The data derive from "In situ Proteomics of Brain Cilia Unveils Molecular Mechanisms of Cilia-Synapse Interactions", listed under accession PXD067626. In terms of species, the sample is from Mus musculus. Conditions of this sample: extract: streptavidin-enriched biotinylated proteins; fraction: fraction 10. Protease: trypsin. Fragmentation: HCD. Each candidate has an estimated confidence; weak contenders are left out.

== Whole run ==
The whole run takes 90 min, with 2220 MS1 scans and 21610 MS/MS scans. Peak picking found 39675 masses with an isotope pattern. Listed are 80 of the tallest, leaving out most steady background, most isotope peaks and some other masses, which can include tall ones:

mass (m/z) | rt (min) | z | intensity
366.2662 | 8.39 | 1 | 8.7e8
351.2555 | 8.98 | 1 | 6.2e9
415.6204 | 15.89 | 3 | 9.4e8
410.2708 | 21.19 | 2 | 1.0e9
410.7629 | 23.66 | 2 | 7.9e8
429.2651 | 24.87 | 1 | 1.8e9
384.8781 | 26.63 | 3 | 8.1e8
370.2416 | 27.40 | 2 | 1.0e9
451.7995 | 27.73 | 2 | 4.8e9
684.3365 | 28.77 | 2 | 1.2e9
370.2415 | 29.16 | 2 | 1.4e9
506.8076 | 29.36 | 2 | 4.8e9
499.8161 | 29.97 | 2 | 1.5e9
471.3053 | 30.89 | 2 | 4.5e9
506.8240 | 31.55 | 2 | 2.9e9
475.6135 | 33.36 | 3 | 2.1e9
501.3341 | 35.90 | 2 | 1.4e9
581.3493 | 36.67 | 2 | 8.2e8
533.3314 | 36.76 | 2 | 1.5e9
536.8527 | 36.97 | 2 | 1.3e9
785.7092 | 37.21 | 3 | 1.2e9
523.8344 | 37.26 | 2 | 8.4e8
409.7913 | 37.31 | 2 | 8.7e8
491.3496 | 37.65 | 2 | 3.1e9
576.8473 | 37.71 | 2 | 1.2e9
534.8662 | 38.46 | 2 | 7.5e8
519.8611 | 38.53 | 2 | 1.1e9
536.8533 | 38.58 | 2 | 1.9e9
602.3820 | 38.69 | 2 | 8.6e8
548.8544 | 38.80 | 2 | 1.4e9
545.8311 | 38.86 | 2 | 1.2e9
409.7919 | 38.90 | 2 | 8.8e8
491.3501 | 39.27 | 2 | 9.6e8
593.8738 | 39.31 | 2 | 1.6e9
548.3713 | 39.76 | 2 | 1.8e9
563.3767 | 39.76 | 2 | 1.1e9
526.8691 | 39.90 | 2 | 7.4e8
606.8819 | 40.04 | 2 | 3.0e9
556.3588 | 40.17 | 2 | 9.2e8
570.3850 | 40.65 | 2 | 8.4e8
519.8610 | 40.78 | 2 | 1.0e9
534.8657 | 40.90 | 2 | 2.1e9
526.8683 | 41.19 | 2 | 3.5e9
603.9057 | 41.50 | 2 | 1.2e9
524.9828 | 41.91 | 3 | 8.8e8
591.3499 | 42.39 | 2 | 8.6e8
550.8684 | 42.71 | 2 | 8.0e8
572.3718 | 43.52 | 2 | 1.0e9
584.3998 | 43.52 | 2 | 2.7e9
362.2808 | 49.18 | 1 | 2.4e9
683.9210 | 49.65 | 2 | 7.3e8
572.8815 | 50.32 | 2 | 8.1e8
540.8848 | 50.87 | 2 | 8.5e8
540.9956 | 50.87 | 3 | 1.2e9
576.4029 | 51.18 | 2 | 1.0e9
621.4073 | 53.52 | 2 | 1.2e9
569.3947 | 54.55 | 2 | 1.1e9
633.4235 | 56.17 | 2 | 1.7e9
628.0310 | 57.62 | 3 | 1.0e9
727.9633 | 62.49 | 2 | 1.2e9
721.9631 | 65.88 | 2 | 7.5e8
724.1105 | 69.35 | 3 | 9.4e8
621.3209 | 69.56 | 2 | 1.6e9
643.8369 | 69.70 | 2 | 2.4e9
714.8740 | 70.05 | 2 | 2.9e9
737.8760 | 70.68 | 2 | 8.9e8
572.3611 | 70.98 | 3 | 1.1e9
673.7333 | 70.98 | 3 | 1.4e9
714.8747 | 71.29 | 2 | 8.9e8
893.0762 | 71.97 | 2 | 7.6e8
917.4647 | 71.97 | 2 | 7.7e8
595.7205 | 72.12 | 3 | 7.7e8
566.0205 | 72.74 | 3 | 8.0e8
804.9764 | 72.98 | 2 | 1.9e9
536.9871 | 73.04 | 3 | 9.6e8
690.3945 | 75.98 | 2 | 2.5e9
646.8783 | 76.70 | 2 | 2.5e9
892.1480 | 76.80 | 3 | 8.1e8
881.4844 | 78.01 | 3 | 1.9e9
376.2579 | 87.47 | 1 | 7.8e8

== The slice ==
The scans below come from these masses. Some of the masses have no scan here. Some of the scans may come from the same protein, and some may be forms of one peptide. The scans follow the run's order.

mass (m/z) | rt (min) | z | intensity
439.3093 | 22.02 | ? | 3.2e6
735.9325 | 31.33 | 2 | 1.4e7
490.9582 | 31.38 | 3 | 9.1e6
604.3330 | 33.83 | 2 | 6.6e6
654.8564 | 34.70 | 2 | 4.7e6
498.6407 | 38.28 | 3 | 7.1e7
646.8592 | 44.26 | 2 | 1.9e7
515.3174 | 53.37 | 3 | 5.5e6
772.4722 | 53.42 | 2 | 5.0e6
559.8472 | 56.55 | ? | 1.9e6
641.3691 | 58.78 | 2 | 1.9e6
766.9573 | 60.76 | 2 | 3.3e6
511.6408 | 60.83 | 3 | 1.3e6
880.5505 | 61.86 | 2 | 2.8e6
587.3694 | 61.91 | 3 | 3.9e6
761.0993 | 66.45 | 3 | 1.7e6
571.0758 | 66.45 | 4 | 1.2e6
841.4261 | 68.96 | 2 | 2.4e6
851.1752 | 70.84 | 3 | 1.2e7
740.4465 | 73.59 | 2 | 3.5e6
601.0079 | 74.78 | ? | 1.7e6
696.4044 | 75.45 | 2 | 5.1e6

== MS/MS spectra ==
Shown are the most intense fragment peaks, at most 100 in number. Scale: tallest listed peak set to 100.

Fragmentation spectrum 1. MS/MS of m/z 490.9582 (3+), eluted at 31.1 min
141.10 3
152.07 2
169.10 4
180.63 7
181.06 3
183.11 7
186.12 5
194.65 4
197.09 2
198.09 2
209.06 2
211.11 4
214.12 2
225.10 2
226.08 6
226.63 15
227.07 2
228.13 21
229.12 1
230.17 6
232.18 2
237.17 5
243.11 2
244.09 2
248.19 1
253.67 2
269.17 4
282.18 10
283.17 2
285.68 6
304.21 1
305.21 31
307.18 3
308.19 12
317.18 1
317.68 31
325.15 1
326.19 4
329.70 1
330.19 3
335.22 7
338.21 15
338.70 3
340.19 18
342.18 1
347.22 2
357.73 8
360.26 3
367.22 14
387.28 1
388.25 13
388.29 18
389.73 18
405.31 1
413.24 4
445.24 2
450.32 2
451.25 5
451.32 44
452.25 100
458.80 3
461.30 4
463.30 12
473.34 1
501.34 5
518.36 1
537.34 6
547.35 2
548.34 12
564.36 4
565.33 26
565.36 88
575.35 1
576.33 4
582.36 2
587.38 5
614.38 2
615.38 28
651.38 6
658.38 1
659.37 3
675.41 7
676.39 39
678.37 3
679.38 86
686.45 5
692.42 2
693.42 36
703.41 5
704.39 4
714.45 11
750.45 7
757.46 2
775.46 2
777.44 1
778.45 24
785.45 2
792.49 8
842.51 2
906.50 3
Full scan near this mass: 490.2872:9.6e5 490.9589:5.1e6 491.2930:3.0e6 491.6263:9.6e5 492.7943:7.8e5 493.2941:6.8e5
Explained peaks:
451.32 → y1
565.36 → y2
693.42 → y3
347.22 → y3++
792.49 → y4
452.25 → b1
565.33 → b2
679.38 → b3
778.45 → b4
906.50 → b5
547.35 → y2-H2O
548.34 → y2-NH3
675.41 → y3-H2O
676.39 → y3-NH3
338.70 → y3-NH3++
775.46 → y4-NH3
501.34 → b2-CH4SO
615.38 → b3-CH4SO
714.45 → b4-CH4SO
842.51 → b5-CH4SO
537.34 → a2
651.38 → a3
750.45 → a4
186.12 → internal NV-CO
214.12 → internal NV
228.13 → internal LN
243.11 → internal QN
342.18 → internal NVQ
305.21 → tag ion
ID: (tmtpro)-M(ox)LNVQNK(tmtpro) 0.99
From: Tubulin beta-2A chain (Tubb2a, Q7TMM9) (or a close relative)

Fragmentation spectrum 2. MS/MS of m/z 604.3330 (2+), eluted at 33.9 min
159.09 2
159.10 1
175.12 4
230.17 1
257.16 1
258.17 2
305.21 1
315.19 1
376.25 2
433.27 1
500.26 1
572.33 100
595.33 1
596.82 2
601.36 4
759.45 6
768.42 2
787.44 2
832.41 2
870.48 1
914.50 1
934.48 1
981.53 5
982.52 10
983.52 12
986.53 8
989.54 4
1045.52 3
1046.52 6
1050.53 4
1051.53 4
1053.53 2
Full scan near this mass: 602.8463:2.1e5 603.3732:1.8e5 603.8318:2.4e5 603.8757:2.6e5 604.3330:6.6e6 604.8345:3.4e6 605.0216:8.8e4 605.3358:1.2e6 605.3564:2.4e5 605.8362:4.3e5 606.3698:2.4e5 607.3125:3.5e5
Explained peaks:
175.12 → y1
832.41 → y7
376.25 → b1
433.27 → b2
601.36 → b4
787.44 → b5
934.48 → b6
257.16 → y2-NH3
768.42 → y7-CH4SO
870.48 → b6-CH4SO
759.45 → a5
572.33 → precursor-CH4SO++
595.33 → precursor-H2O++
159.09 → imm(W)
305.21 → tag ion
ID: (tmtpro)-AGPAWM(ox)VR 0.90
From: Microtubule-associated protein 6 (Map6, Q7TSJ2)

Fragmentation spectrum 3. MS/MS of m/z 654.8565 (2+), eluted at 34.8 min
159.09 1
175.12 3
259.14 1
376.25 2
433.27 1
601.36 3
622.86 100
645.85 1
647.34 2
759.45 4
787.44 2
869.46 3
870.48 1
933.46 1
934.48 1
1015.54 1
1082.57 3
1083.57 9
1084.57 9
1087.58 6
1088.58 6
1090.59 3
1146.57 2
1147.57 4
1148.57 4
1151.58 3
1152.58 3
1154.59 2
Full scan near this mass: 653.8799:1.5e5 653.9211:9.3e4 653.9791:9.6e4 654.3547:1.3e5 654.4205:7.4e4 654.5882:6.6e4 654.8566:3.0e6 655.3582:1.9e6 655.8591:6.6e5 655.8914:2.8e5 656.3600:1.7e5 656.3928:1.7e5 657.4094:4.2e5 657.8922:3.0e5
Explained peaks:
175.12 → y1
933.46 → y8
376.25 → b1
433.27 → b2
601.36 → b4
787.44 → b5
934.48 → b6
259.14 → y2-NH3
869.46 → y8-CH4SO
870.48 → b6-CH4SO
1015.54 → b7-H2O
759.45 → a5
622.86 → precursor-CH4SO++
645.85 → precursor-H2O++
159.09 → imm(W)
ID: (tmtpro)-AGPAWM(ox)VTR 0.90
From: Microtubule-associated protein 6 (Map6, Q7TSJ2)

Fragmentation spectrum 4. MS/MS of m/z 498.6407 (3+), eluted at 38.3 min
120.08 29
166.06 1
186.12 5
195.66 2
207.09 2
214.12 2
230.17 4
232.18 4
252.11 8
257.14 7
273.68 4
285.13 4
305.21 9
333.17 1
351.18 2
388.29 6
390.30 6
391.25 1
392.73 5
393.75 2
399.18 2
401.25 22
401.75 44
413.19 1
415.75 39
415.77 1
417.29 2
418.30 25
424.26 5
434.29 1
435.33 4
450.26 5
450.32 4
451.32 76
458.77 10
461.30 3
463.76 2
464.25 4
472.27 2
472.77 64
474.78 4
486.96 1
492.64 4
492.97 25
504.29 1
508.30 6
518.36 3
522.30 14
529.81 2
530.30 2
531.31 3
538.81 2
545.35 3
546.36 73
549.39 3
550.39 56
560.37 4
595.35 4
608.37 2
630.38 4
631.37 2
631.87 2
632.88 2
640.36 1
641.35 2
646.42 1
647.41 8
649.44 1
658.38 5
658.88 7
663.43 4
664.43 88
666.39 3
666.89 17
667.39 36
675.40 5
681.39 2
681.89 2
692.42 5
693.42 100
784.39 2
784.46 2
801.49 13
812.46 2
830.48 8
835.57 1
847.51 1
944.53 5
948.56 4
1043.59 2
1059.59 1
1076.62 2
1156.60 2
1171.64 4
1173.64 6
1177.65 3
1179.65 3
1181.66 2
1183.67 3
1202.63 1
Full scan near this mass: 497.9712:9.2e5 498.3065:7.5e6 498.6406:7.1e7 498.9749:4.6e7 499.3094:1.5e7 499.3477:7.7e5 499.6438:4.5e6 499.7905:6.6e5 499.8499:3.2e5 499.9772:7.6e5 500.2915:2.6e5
Explained peaks:
451.32 → y1
550.39 → y2
664.43 → y3
801.49 → y4
401.25 → y4++
948.56 → y5
474.78 → y5++
1076.62 → y6
538.81 → y6++
418.30 → b1
546.36 → b2
693.42 → b3
830.48 → b4
415.75 → b4++
944.53 → b5
472.77 → b5++
1043.59 → b6
522.30 → b6++
434.29 → y1-NH3
646.42 → y3-H2O
647.41 → y3-NH3
784.46 → y4-NH3
392.73 → y4-NH3++
1059.59 → y6-NH3
530.30 → y6-NH3++
463.76 → b5-H2O++
464.25 → b5-NH3++
390.30 → a1
518.36 → a2
492.64 → precursor-H2O+++
492.97 → precursor-NH3+++
186.12 → internal NV-CO
214.12 → internal NV
252.11 → internal HN
257.14 → internal FH-CO
285.13 → internal FH
351.18 → internal HNV
399.18 → internal FHN
413.19 → internal QFH
120.08 → imm(F)
305.21 → tag ion
ID: (tmtpro)-IQFHNVK(tmtpro) 0.98
From: Protein NipSnap homolog 1 (Nipsnap1, O55125) (or a close relative)

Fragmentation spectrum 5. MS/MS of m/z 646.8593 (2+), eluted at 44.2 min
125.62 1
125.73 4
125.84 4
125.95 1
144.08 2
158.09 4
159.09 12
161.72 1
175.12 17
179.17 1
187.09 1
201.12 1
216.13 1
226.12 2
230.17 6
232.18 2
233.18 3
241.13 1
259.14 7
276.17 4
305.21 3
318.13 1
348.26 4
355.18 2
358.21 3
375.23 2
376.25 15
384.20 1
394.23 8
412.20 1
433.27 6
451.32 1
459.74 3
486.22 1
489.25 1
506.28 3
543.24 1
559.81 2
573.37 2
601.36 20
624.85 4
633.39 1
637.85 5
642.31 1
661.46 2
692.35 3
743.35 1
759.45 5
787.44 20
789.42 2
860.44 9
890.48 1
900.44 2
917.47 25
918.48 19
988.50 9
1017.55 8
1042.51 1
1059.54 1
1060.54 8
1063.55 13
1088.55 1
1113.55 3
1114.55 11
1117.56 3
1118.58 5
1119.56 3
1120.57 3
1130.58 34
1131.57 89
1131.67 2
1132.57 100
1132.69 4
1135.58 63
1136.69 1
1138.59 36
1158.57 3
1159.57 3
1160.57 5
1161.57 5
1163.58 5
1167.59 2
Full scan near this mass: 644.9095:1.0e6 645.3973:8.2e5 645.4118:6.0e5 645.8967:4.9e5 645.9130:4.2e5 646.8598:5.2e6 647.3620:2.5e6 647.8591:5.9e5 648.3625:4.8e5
Relative to scan 3, this peptide measures about 15.99 Da lighter. Recurring here: scan 3's b1, b2, b4, b5 and y1. Moved by the same mass: that scan's b6 to 918.48, y8 to 917.47.
Explained peaks:
175.12 → y1
276.17 → y2
375.23 → y3
506.28 → y4
692.35 → y5
860.44 → y7
917.47 → y8
376.25 → b1
433.27 → b2
601.36 → b4
787.44 → b5
918.48 → b6
1017.55 → b7
158.09 → y1-NH3
259.14 → y2-NH3
358.21 → y3-NH3
489.25 → y4-NH3
900.44 → y8-NH3
348.26 → a1
573.37 → a4
759.45 → a5
890.48 → a6
637.85 → precursor-H2O++
226.12 → internal GPA
355.18 → internal PAW
412.20 → internal GPAW
486.22 → internal PAWM
159.09 → imm(W)
305.21 → tag ion
ID: (tmtpro)-AGPAWMVTR 0.99
From: Microtubule-associated protein 6 (Map6, Q7TSJ2)

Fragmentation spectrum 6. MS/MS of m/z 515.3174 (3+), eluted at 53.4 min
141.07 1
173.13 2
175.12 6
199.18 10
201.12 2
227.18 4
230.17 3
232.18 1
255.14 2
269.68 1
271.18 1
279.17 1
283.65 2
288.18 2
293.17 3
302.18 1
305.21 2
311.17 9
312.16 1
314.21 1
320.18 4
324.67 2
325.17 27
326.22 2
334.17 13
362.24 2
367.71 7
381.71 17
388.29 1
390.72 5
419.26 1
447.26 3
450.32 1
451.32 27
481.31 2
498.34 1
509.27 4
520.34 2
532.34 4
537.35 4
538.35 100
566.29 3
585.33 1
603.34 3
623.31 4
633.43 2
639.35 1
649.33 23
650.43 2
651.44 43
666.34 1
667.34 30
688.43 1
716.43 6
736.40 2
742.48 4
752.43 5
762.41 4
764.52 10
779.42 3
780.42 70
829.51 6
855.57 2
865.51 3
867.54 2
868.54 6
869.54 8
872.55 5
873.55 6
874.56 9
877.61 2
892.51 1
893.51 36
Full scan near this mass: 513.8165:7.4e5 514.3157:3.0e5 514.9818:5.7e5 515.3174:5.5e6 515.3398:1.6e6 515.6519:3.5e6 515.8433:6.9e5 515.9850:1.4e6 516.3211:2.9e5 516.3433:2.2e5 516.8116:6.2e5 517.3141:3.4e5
Explained peaks:
451.32 → y1
538.35 → y2
269.68 → y2++
651.44 → y3
326.22 → y3++
764.52 → y4
877.61 → y5
362.24 → b1
509.27 → b2
566.29 → b3
667.34 → b4
780.42 → b5
893.51 → b6
520.34 → y2-H2O
633.43 → y3-H2O
481.31 → y6-NH3++
603.34 → b4-CH4SO
649.33 → b4-H2O
716.43 → b5-CH4SO
762.41 → b5-H2O
829.51 → b6-CH4SO
639.35 → a4
752.43 → a5
865.51 → a6
173.13 → internal IS-CO
199.18 → internal LL-CO
201.12 → internal IS
227.18 → internal LL
314.21 → internal LIS
305.21 → tag ion
ID: (tmtpro)-GM(ox)GTLLISK(tmtpro) 0.99
From: Tubulin beta-2A chain (Tubb2a, Q7TMM9) (or a close relative)

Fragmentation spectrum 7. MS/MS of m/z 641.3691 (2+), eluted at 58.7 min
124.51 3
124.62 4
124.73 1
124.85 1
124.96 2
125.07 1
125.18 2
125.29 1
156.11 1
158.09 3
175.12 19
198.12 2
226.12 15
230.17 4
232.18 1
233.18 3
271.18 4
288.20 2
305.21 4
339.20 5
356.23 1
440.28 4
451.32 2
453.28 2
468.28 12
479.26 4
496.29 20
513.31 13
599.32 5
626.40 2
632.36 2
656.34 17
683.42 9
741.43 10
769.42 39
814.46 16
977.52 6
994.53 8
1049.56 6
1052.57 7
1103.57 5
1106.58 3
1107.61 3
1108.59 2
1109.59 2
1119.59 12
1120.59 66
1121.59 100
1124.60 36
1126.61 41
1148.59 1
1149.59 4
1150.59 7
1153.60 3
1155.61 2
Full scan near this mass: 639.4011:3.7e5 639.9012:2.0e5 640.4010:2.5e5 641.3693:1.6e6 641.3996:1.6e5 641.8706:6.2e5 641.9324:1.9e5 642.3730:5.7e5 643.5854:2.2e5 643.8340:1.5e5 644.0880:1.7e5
Explained peaks:
175.12 → y1
288.20 → y2
513.31 → y4
626.40 → y5
683.42 → y6
814.46 → y7
468.28 → b1
599.32 → b2
656.34 → b3
769.42 → b4
994.53 → b6
158.09 → y1-NH3
271.18 → y2-NH3
496.29 → y4-NH3
440.28 → a1
741.43 → a4
632.36 → precursor-H2O++
339.20 → internal IPQ
305.21 → tag ion
ID: (tmtpro)-YMGIPQIR 0.99
From: Vacuolar protein sorting-associated protein 53 homolog (Vps53, Q8CCB4)

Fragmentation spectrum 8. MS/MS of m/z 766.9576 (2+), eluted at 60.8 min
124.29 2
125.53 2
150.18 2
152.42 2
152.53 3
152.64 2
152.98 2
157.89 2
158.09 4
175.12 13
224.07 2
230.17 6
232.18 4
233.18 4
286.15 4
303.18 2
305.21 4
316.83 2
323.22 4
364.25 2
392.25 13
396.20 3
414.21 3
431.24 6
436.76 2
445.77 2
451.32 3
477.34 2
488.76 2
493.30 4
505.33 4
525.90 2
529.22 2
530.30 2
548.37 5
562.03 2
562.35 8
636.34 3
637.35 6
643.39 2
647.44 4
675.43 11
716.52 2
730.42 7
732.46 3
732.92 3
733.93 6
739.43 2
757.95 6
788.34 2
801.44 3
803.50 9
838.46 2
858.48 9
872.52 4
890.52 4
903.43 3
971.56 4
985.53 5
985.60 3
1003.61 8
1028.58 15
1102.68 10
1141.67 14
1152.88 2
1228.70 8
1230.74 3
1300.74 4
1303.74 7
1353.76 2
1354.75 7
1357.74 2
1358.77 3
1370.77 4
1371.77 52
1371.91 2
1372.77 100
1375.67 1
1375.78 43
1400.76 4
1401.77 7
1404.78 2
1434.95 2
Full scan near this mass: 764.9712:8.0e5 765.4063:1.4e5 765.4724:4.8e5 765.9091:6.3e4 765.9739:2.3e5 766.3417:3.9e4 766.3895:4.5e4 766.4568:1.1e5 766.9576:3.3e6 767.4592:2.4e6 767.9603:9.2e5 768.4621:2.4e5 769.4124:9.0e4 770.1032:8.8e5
Explained peaks:
175.12 → y1
303.18 → y2
431.24 → y3
530.30 → y4
643.39 → y5
730.42 → y6
858.48 → y7
971.56 → y8
1028.58 → y9
1141.67 → y10
392.25 → b1
505.33 → b2
562.35 → b3
675.43 → b4
803.50 → b5
890.52 → b6
1003.61 → b7
1102.68 → b8
1230.74 → b9
158.09 → y1-NH3
286.15 → y2-NH3
414.21 → y3-NH3
872.52 → b6-H2O
985.60 → b7-H2O
364.25 → a1
477.34 → a2
647.44 → a4
757.95 → precursor-H2O++
305.21 → tag ion
ID: (tmtpro)-SLGIQSLVQQR 0.99
From: Anaphase-promoting complex subunit 5 (Anapc5, Q8BTZ4)

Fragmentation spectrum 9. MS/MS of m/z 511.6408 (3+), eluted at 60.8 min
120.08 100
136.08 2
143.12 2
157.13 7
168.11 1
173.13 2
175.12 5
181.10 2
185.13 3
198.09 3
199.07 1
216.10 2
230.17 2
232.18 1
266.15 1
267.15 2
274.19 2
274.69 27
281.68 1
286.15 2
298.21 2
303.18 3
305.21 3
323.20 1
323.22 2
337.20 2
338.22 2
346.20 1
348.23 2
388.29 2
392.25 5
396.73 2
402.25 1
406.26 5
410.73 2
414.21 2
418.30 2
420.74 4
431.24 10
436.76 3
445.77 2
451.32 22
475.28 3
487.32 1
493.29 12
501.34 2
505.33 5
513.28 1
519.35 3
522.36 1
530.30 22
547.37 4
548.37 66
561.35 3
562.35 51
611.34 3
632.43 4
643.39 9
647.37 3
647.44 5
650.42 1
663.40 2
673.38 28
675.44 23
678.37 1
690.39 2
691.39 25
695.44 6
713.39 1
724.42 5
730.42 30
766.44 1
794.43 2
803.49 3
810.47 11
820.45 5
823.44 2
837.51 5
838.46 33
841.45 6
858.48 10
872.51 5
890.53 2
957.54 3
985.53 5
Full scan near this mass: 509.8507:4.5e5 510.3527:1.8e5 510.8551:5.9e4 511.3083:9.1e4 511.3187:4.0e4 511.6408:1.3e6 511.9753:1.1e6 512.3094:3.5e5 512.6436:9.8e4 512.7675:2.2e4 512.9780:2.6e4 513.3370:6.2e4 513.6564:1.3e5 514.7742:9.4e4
The same neutral mass as scan 8, at another charge and at about the same time. The peaks in common include scan 8's b6, y1, y2, y3, y4, y5, y6 and y7.
Explained peaks:
175.12 → y1
303.18 → y2
431.24 → y3
530.30 → y4
643.39 → y5
730.42 → y6
858.48 → y7
392.25 → b1
505.33 → b2
562.35 → b3
675.44 → b4
803.49 → b5
890.53 → b6
286.15 → y2-NH3
414.21 → y3-NH3
513.28 → y4-NH3
713.39 → y6-NH3
841.45 → y7-NH3
420.74 → y7-H2O++
487.32 → b2-H2O
872.51 → b6-H2O
647.44 → a4
305.21 → tag ion
ID: (tmtpro)-SLGIQSLVQQR 0.99
From: Anaphase-promoting complex subunit 5 (Anapc5, Q8BTZ4)

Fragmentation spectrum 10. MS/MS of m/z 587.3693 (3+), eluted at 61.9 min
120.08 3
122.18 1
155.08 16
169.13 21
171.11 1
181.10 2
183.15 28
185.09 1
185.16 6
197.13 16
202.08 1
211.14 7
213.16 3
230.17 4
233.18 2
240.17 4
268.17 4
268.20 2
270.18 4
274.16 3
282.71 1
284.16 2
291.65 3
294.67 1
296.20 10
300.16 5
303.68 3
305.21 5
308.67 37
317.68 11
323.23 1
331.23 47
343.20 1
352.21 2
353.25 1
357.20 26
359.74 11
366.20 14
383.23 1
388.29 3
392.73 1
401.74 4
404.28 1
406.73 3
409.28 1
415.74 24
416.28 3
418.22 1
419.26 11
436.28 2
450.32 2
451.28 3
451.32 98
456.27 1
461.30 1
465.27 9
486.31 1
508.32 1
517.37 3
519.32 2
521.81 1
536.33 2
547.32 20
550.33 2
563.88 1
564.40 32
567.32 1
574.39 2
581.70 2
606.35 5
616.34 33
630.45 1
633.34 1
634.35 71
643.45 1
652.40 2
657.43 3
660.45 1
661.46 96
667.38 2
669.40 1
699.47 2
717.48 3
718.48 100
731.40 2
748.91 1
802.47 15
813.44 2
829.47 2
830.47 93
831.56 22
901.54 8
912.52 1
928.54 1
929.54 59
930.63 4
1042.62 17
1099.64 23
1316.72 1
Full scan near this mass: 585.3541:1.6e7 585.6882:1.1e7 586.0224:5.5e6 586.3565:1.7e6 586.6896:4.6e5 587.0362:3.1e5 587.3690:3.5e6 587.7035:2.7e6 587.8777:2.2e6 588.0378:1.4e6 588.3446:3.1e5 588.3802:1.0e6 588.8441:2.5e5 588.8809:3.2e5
Explained peaks:
451.32 → y1
564.40 → y2
282.71 → y2++
661.46 → y3
331.23 → y3++
718.48 → y4
359.74 → y4++
831.56 → y5
416.28 → y5++
930.63 → y6
563.88 → y8++
419.26 → b1
547.32 → b2
634.35 → b3
731.40 → b4
830.47 → b5
929.54 → b6
1042.62 → b7
1099.64 → b8
643.45 → y3-H2O
616.34 → b3-H2O
813.44 → b5-NH3
912.52 → b6-NH3
519.32 → a2
606.35 → a3
802.47 → a5
901.54 → a6
581.70 → precursor-NH3+++
155.08 → internal GP
169.13 → internal PV-CO
171.11 → internal LG
183.15 → internal PI-CO
185.09 → internal SP
185.16 → internal VL-CO
197.13 → internal PV
211.14 → internal PI
213.16 → internal VL
268.17 → internal LGP
270.18 → internal VLG
284.16 → internal SPV
296.20 → internal PVV
383.23 → internal SPVV
409.28 → internal PVVL
305.21 → tag ion
ID: (tmtpro)-NQSPVVLGPIK(tmtpro) 0.99
From: Microtubule-associated protein 6 (Map6, Q7TSJ2)

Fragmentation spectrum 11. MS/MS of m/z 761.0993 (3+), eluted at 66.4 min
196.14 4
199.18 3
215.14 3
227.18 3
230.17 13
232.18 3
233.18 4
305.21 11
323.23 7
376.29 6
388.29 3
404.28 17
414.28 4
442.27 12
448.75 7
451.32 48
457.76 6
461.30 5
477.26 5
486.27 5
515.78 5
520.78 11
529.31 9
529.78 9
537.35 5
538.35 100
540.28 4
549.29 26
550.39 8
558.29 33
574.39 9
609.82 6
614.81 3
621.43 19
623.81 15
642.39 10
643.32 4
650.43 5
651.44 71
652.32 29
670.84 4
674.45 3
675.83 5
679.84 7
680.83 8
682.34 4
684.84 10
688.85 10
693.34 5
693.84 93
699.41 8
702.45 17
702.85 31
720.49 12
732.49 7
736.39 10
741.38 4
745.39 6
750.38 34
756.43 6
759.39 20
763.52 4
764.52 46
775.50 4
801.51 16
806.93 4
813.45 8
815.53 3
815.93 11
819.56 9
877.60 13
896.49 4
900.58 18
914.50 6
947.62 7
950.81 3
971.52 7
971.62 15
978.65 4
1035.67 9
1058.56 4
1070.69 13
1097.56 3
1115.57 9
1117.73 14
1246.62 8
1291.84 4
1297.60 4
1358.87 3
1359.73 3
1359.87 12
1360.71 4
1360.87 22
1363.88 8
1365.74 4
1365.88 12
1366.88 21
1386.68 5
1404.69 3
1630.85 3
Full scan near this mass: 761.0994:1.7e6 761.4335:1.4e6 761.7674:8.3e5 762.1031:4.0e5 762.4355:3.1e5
Relative to scan 6, this peptide measures about 737.35 Da heavier. Shared peaks include that scan's y1, y2, y3, y4 and y5. Moved by the same mass: that scan's b2 to 1246.62 (b11 here), b4 to 1404.69 (b13 here), b6 to 1630.85 (b15 here).
Explained peaks:
451.32 → y1
538.35 → y2
651.44 → y3
764.52 → y4
877.60 → y5
978.65 → y6
1035.67 → y7
442.27 → b1
529.31 → b2
642.39 → b3
699.41 → b4
756.43 → b5
813.45 → b6
914.50 → b7
457.76 → b7++
971.52 → b8
486.27 → b8++
1058.56 → b9
529.78 → b9++
1115.57 → b10
558.29 → b10++
1246.62 → b11
623.81 → b11++
652.32 → b12++
1404.69 → b13
702.85 → b13++
759.39 → b14++
1630.85 → b15
815.93 → b15++
896.49 → b7-H2O
448.75 → b7-H2O++
477.26 → b8-H2O++
520.78 → b9-H2O++
1097.56 → b10-H2O
549.29 → b10-H2O++
614.81 → b11-H2O++
643.32 → b12-H2O++
1386.68 → b13-H2O
693.84 → b13-H2O++
750.38 → b14-H2O++
806.93 → b15-H2O++
414.28 → a1
199.18 → internal LL-CO
215.14 → internal TL
227.18 → internal LL
305.21 → tag ion
ID: (tmtpro)-HSLGGGTGSGMGTLLISK(tmtpro) 0.99
From: Tubulin beta-2A chain (Tubb2a, Q7TMM9) (or a close relative)

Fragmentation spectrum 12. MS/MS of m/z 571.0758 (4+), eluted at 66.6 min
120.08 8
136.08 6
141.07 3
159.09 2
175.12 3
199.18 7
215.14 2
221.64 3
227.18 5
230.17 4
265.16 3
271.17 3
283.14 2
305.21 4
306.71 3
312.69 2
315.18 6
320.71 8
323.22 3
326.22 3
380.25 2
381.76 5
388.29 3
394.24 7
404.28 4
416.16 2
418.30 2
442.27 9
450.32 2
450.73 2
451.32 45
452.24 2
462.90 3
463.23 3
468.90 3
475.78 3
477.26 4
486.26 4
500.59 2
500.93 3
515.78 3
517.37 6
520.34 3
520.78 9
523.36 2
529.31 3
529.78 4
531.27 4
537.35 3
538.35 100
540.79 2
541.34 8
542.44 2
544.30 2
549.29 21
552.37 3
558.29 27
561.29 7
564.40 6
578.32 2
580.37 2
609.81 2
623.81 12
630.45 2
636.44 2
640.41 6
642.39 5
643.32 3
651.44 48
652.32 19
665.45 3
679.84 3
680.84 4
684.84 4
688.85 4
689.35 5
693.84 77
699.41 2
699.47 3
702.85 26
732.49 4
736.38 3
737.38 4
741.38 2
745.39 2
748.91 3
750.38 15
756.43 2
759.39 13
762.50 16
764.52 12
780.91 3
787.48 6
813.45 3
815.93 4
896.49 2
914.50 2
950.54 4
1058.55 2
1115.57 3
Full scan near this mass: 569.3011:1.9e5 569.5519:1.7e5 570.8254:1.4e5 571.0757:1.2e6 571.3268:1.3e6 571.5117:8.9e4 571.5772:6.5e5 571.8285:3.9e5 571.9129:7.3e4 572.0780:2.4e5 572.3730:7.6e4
The same neutral mass as scan 11, in a different charge state and at about the same time. Recurring here: scan 11's b12++, b13++, b14++, b15++, y1, y2, y3 and y4.
Explained peaks:
451.32 → y1
538.35 → y2
651.44 → y3
326.22 → y3++
764.52 → y4
442.27 → b1
221.64 → b1++
529.31 → b2
265.16 → b2++
642.39 → b3
699.41 → b4
756.43 → b5
813.45 → b6
914.50 → b7
486.26 → b8++
1058.55 → b9
529.78 → b9++
1115.57 → b10
558.29 → b10++
623.81 → b11++
652.32 → b12++
702.85 → b13++
759.39 → b14++
815.93 → b15++
520.34 → y2-H2O
312.69 → b3-H2O++
896.49 → b7-H2O
477.26 → b8-H2O++
520.78 → b9-H2O++
549.29 → b10-H2O++
643.32 → b12-H2O++
693.84 → b13-H2O++
750.38 → b14-H2O++
199.18 → internal LL-CO
215.14 → internal TL
227.18 → internal LL
305.21 → tag ion
ID: (tmtpro)-HSLGGGTGSGMGTLLISK(tmtpro) 0.99
From: Tubulin beta-2A chain (Tubb2a, Q7TMM9) (or a close relative)

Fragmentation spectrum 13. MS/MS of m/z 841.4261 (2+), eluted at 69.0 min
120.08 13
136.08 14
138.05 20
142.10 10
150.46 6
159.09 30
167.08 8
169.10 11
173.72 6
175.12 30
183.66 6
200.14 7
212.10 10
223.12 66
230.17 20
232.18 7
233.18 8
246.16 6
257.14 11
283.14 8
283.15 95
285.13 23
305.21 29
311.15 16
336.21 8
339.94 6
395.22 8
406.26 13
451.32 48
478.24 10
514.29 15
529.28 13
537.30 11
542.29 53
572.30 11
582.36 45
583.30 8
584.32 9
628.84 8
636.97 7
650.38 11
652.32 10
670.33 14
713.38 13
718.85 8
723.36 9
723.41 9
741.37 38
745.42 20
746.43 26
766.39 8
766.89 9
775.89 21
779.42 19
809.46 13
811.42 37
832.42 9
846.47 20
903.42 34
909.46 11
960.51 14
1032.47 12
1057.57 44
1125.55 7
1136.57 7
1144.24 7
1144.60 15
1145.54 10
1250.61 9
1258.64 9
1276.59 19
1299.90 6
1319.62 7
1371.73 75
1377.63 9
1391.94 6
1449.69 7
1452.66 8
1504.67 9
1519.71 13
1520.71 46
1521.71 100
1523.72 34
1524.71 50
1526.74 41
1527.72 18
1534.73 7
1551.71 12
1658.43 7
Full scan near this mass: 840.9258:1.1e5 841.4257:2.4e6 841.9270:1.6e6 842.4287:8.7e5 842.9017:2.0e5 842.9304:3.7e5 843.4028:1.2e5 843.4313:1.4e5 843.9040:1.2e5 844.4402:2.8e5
Explained peaks:
175.12 → y1
246.16 → y2
903.42 → y7
1032.47 → y8
1145.54 → y9
1276.59 → y10
406.26 → b1
537.30 → b2
650.38 → b3
779.42 → b4
1136.57 → b7
1250.61 → b8
832.42 → precursor-H2O++
159.09 → imm(W)
305.21 → tag ion
ID: (tmtpro)-TMIEWGNNWAR 0.90
From: Protein NipSnap homolog 1 (Nipsnap1, O55125)

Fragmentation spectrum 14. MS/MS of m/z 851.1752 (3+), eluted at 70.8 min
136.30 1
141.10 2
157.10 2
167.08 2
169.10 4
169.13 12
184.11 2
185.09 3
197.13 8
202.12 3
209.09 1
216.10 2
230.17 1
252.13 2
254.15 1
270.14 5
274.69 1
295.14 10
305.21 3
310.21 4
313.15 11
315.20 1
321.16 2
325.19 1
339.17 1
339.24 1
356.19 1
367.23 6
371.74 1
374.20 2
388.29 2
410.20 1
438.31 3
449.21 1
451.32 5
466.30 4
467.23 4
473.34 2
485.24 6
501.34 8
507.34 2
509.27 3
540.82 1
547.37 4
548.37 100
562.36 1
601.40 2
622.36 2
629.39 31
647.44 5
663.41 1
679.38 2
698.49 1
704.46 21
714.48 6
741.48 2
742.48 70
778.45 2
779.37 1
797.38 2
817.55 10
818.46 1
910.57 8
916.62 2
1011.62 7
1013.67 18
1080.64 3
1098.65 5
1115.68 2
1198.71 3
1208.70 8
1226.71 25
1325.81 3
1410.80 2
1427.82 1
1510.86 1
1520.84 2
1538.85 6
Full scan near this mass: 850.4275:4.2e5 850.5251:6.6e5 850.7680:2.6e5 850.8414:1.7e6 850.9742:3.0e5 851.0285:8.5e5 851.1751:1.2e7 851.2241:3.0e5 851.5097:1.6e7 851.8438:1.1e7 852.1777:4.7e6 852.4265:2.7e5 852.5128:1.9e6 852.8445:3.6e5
Explained peaks:
451.32 → y1
548.37 → y2
274.69 → y2++
647.44 → y3
704.46 → y4
817.55 → y5
916.62 → y6
1013.67 → y7
507.34 → y7++
1325.81 → y10
663.41 → y10++
501.34 → b2
629.39 → b3
742.48 → b4
910.57 → b6
1011.62 → b7
1098.65 → b8
1226.71 → b9
1410.80 → b11
1538.85 → b12
1080.64 → b8-H2O
1208.70 → b9-H2O
1520.84 → b12-H2O
473.34 → a2
601.40 → a3
714.48 → a4
1198.71 → a9
1510.86 → a12
141.10 → internal PA-CO
157.10 → internal GV
167.08 → internal PS-H2O
169.10 → internal PA
169.13 → internal PV-CO
185.09 → internal PS
197.13 → internal PV
216.10 → internal SQ
252.13 → internal PAT-H2O
254.15 → internal GVP
270.14 → internal PAT
295.14 → internal SQP-H2O
310.21 → internal PVL
313.15 → internal SQP
325.19 → internal QPV
367.23 → internal PVLG
410.20 → internal PSQP
466.30 → internal PVLGV
485.24 → internal PATSQ
509.27 → internal PSQPV
622.36 → internal PSQPVL
305.21 → tag ion
ID: (tmtpro)-PVQIPATSQPSQPVLGVPK(tmtpro) 0.99
From: Microtubule-associated protein 6 (Map6, Q7TSJ2)

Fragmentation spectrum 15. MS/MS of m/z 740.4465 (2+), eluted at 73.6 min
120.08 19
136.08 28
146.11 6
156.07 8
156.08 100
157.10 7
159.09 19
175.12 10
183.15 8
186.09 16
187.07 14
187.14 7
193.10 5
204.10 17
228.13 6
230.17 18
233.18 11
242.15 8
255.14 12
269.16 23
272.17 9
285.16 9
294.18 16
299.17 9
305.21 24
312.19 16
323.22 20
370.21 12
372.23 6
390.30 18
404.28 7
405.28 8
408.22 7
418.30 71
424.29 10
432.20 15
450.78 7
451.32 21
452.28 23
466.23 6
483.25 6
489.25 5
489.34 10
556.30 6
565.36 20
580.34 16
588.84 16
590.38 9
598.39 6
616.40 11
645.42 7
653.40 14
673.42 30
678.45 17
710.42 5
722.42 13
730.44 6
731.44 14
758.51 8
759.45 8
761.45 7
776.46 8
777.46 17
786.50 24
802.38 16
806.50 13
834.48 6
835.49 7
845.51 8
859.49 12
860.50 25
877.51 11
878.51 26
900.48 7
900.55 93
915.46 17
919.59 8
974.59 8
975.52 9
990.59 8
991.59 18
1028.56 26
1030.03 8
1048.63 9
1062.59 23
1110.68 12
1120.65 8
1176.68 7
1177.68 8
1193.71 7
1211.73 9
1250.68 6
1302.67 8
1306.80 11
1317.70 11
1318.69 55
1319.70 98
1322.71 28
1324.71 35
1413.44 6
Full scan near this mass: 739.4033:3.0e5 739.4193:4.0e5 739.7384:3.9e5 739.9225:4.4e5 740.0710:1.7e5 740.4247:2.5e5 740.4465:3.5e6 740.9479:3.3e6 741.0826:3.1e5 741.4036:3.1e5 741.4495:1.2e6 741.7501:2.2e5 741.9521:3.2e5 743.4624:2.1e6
Explained peaks: -
ID: none found

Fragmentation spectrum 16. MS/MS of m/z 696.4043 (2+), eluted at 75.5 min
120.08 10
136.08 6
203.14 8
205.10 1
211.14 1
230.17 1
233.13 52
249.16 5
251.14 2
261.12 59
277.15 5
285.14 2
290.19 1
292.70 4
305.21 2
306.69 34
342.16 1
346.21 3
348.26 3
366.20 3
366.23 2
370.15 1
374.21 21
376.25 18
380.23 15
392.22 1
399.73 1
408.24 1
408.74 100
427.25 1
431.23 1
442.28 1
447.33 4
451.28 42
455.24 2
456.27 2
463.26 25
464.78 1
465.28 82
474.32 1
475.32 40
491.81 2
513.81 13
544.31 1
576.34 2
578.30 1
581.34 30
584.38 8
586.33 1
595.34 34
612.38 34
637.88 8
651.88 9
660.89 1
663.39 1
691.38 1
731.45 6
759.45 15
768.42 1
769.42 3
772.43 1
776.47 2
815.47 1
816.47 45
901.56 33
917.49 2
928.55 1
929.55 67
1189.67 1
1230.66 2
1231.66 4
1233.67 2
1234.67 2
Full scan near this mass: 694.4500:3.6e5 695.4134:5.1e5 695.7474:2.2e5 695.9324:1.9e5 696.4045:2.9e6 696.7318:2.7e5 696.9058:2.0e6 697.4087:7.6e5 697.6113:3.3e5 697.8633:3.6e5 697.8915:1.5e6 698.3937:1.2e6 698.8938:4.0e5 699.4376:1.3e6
Explained peaks:
203.14 → y2
366.20 → y3
463.26 → y4
576.34 → y5
917.49 → y8
376.25 → b1
475.32 → b2
612.38 → b3
759.45 → b4
816.47 → b5
408.74 → b5++
929.55 → b6
465.28 → b6++
513.81 → b7++
1189.67 → b8
595.34 → b8++
651.88 → b9++
399.73 → b5-H2O++
456.27 → b6-H2O++
586.33 → b8-H2O++
348.26 → a1
447.33 → a2
584.38 → a3
731.45 → a4
901.56 → a6
205.10 → internal FG
211.14 → internal LP
233.13 → internal PY-CO
249.16 → internal YL-CO
261.12 → internal PY
277.15 → internal YL
285.14 → internal HF
342.16 → internal HFG
374.21 → internal LPY
431.23 → internal GLPY
455.24 → internal HFGL
120.08 → imm(F)
136.08 → imm(Y)
305.21 → tag ion
ID: (tmtpro)-AVHFGLPYLA 0.99
From: Anaphase-promoting complex subunit 5 (Anapc5, Q8BTZ4)

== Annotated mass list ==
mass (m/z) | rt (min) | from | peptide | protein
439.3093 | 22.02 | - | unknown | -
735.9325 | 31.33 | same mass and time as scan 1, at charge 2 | (tmtpro)-M(ox)LNVQNK(tmtpro) | Tubb2a (or a close relative)
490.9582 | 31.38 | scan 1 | (tmtpro)-M(ox)LNVQNK(tmtpro) | Tubb2a (or a close relative)
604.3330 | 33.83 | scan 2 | (tmtpro)-AGPAWM(ox)VR | Map6
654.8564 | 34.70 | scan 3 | (tmtpro)-AGPAWM(ox)VTR | Map6
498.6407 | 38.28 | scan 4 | (tmtpro)-IQFHNVK(tmtpro) | Nipsnap1 (or a close relative)
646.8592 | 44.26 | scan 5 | (tmtpro)-AGPAWMVTR | Map6
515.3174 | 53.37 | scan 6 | (tmtpro)-GM(ox)GTLLISK(tmtpro) | Tubb2a (or a close relative)
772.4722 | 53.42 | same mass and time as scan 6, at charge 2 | (tmtpro)-GM(ox)GTLLISK(tmtpro) | Tubb2a (or a close relative)
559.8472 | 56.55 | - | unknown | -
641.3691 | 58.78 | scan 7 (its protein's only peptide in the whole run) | (tmtpro)-YMGIPQIR | Vps53 (rests on one peptide)
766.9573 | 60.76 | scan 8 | (tmtpro)-SLGIQSLVQQR | Anapc5
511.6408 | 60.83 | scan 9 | (tmtpro)-SLGIQSLVQQR | Anapc5
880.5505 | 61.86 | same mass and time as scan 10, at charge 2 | (tmtpro)-NQSPVVLGPIK(tmtpro) | Map6
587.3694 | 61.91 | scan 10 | (tmtpro)-NQSPVVLGPIK(tmtpro) | Map6
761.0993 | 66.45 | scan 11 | (tmtpro)-HSLGGGTGSGMGTLLISK(tmtpro) | Tubb2a (or a close relative)
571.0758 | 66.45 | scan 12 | (tmtpro)-HSLGGGTGSGMGTLLISK(tmtpro) | Tubb2a (or a close relative)
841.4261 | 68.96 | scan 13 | (tmtpro)-TMIEWGNNWAR | Nipsnap1
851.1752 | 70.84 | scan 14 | (tmtpro)-PVQIPATSQPSQPVLGVPK(tmtpro) | Map6
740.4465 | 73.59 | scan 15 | unknown | -
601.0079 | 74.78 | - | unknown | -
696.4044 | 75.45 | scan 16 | (tmtpro)-AVHFGLPYLA | Anapc5

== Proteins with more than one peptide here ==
- Scans 1, 6, 11 and 12: 3 peptides of Tubulin beta-2A chain (Tubb2a, Q7TMM9). These scans cover residues 137-154 and 330-336 of its 445 residues. Each could also come from a close relative.
- Scans 2, 3, 5, 10 and 14: 4 peptides of Microtubule-associated protein 6 (Map6, Q7TSJ2). These scans cover residues 175-193, 239-247, 377-384 and 830-840 of its 906 residues.
- Scans 4 and 13: 2 peptides of Protein NipSnap homolog 1 (Nipsnap1, O55125). These scans cover residues 74-80 and 196-206 of its 284 residues. 1 of the peptides could also come from a close relative.
- Scans 8, 9 and 16: 2 peptides of Anaphase-promoting complex subunit 5 (Anapc5, Q8BTZ4). These scans cover residues 353-373 of its 740 residues.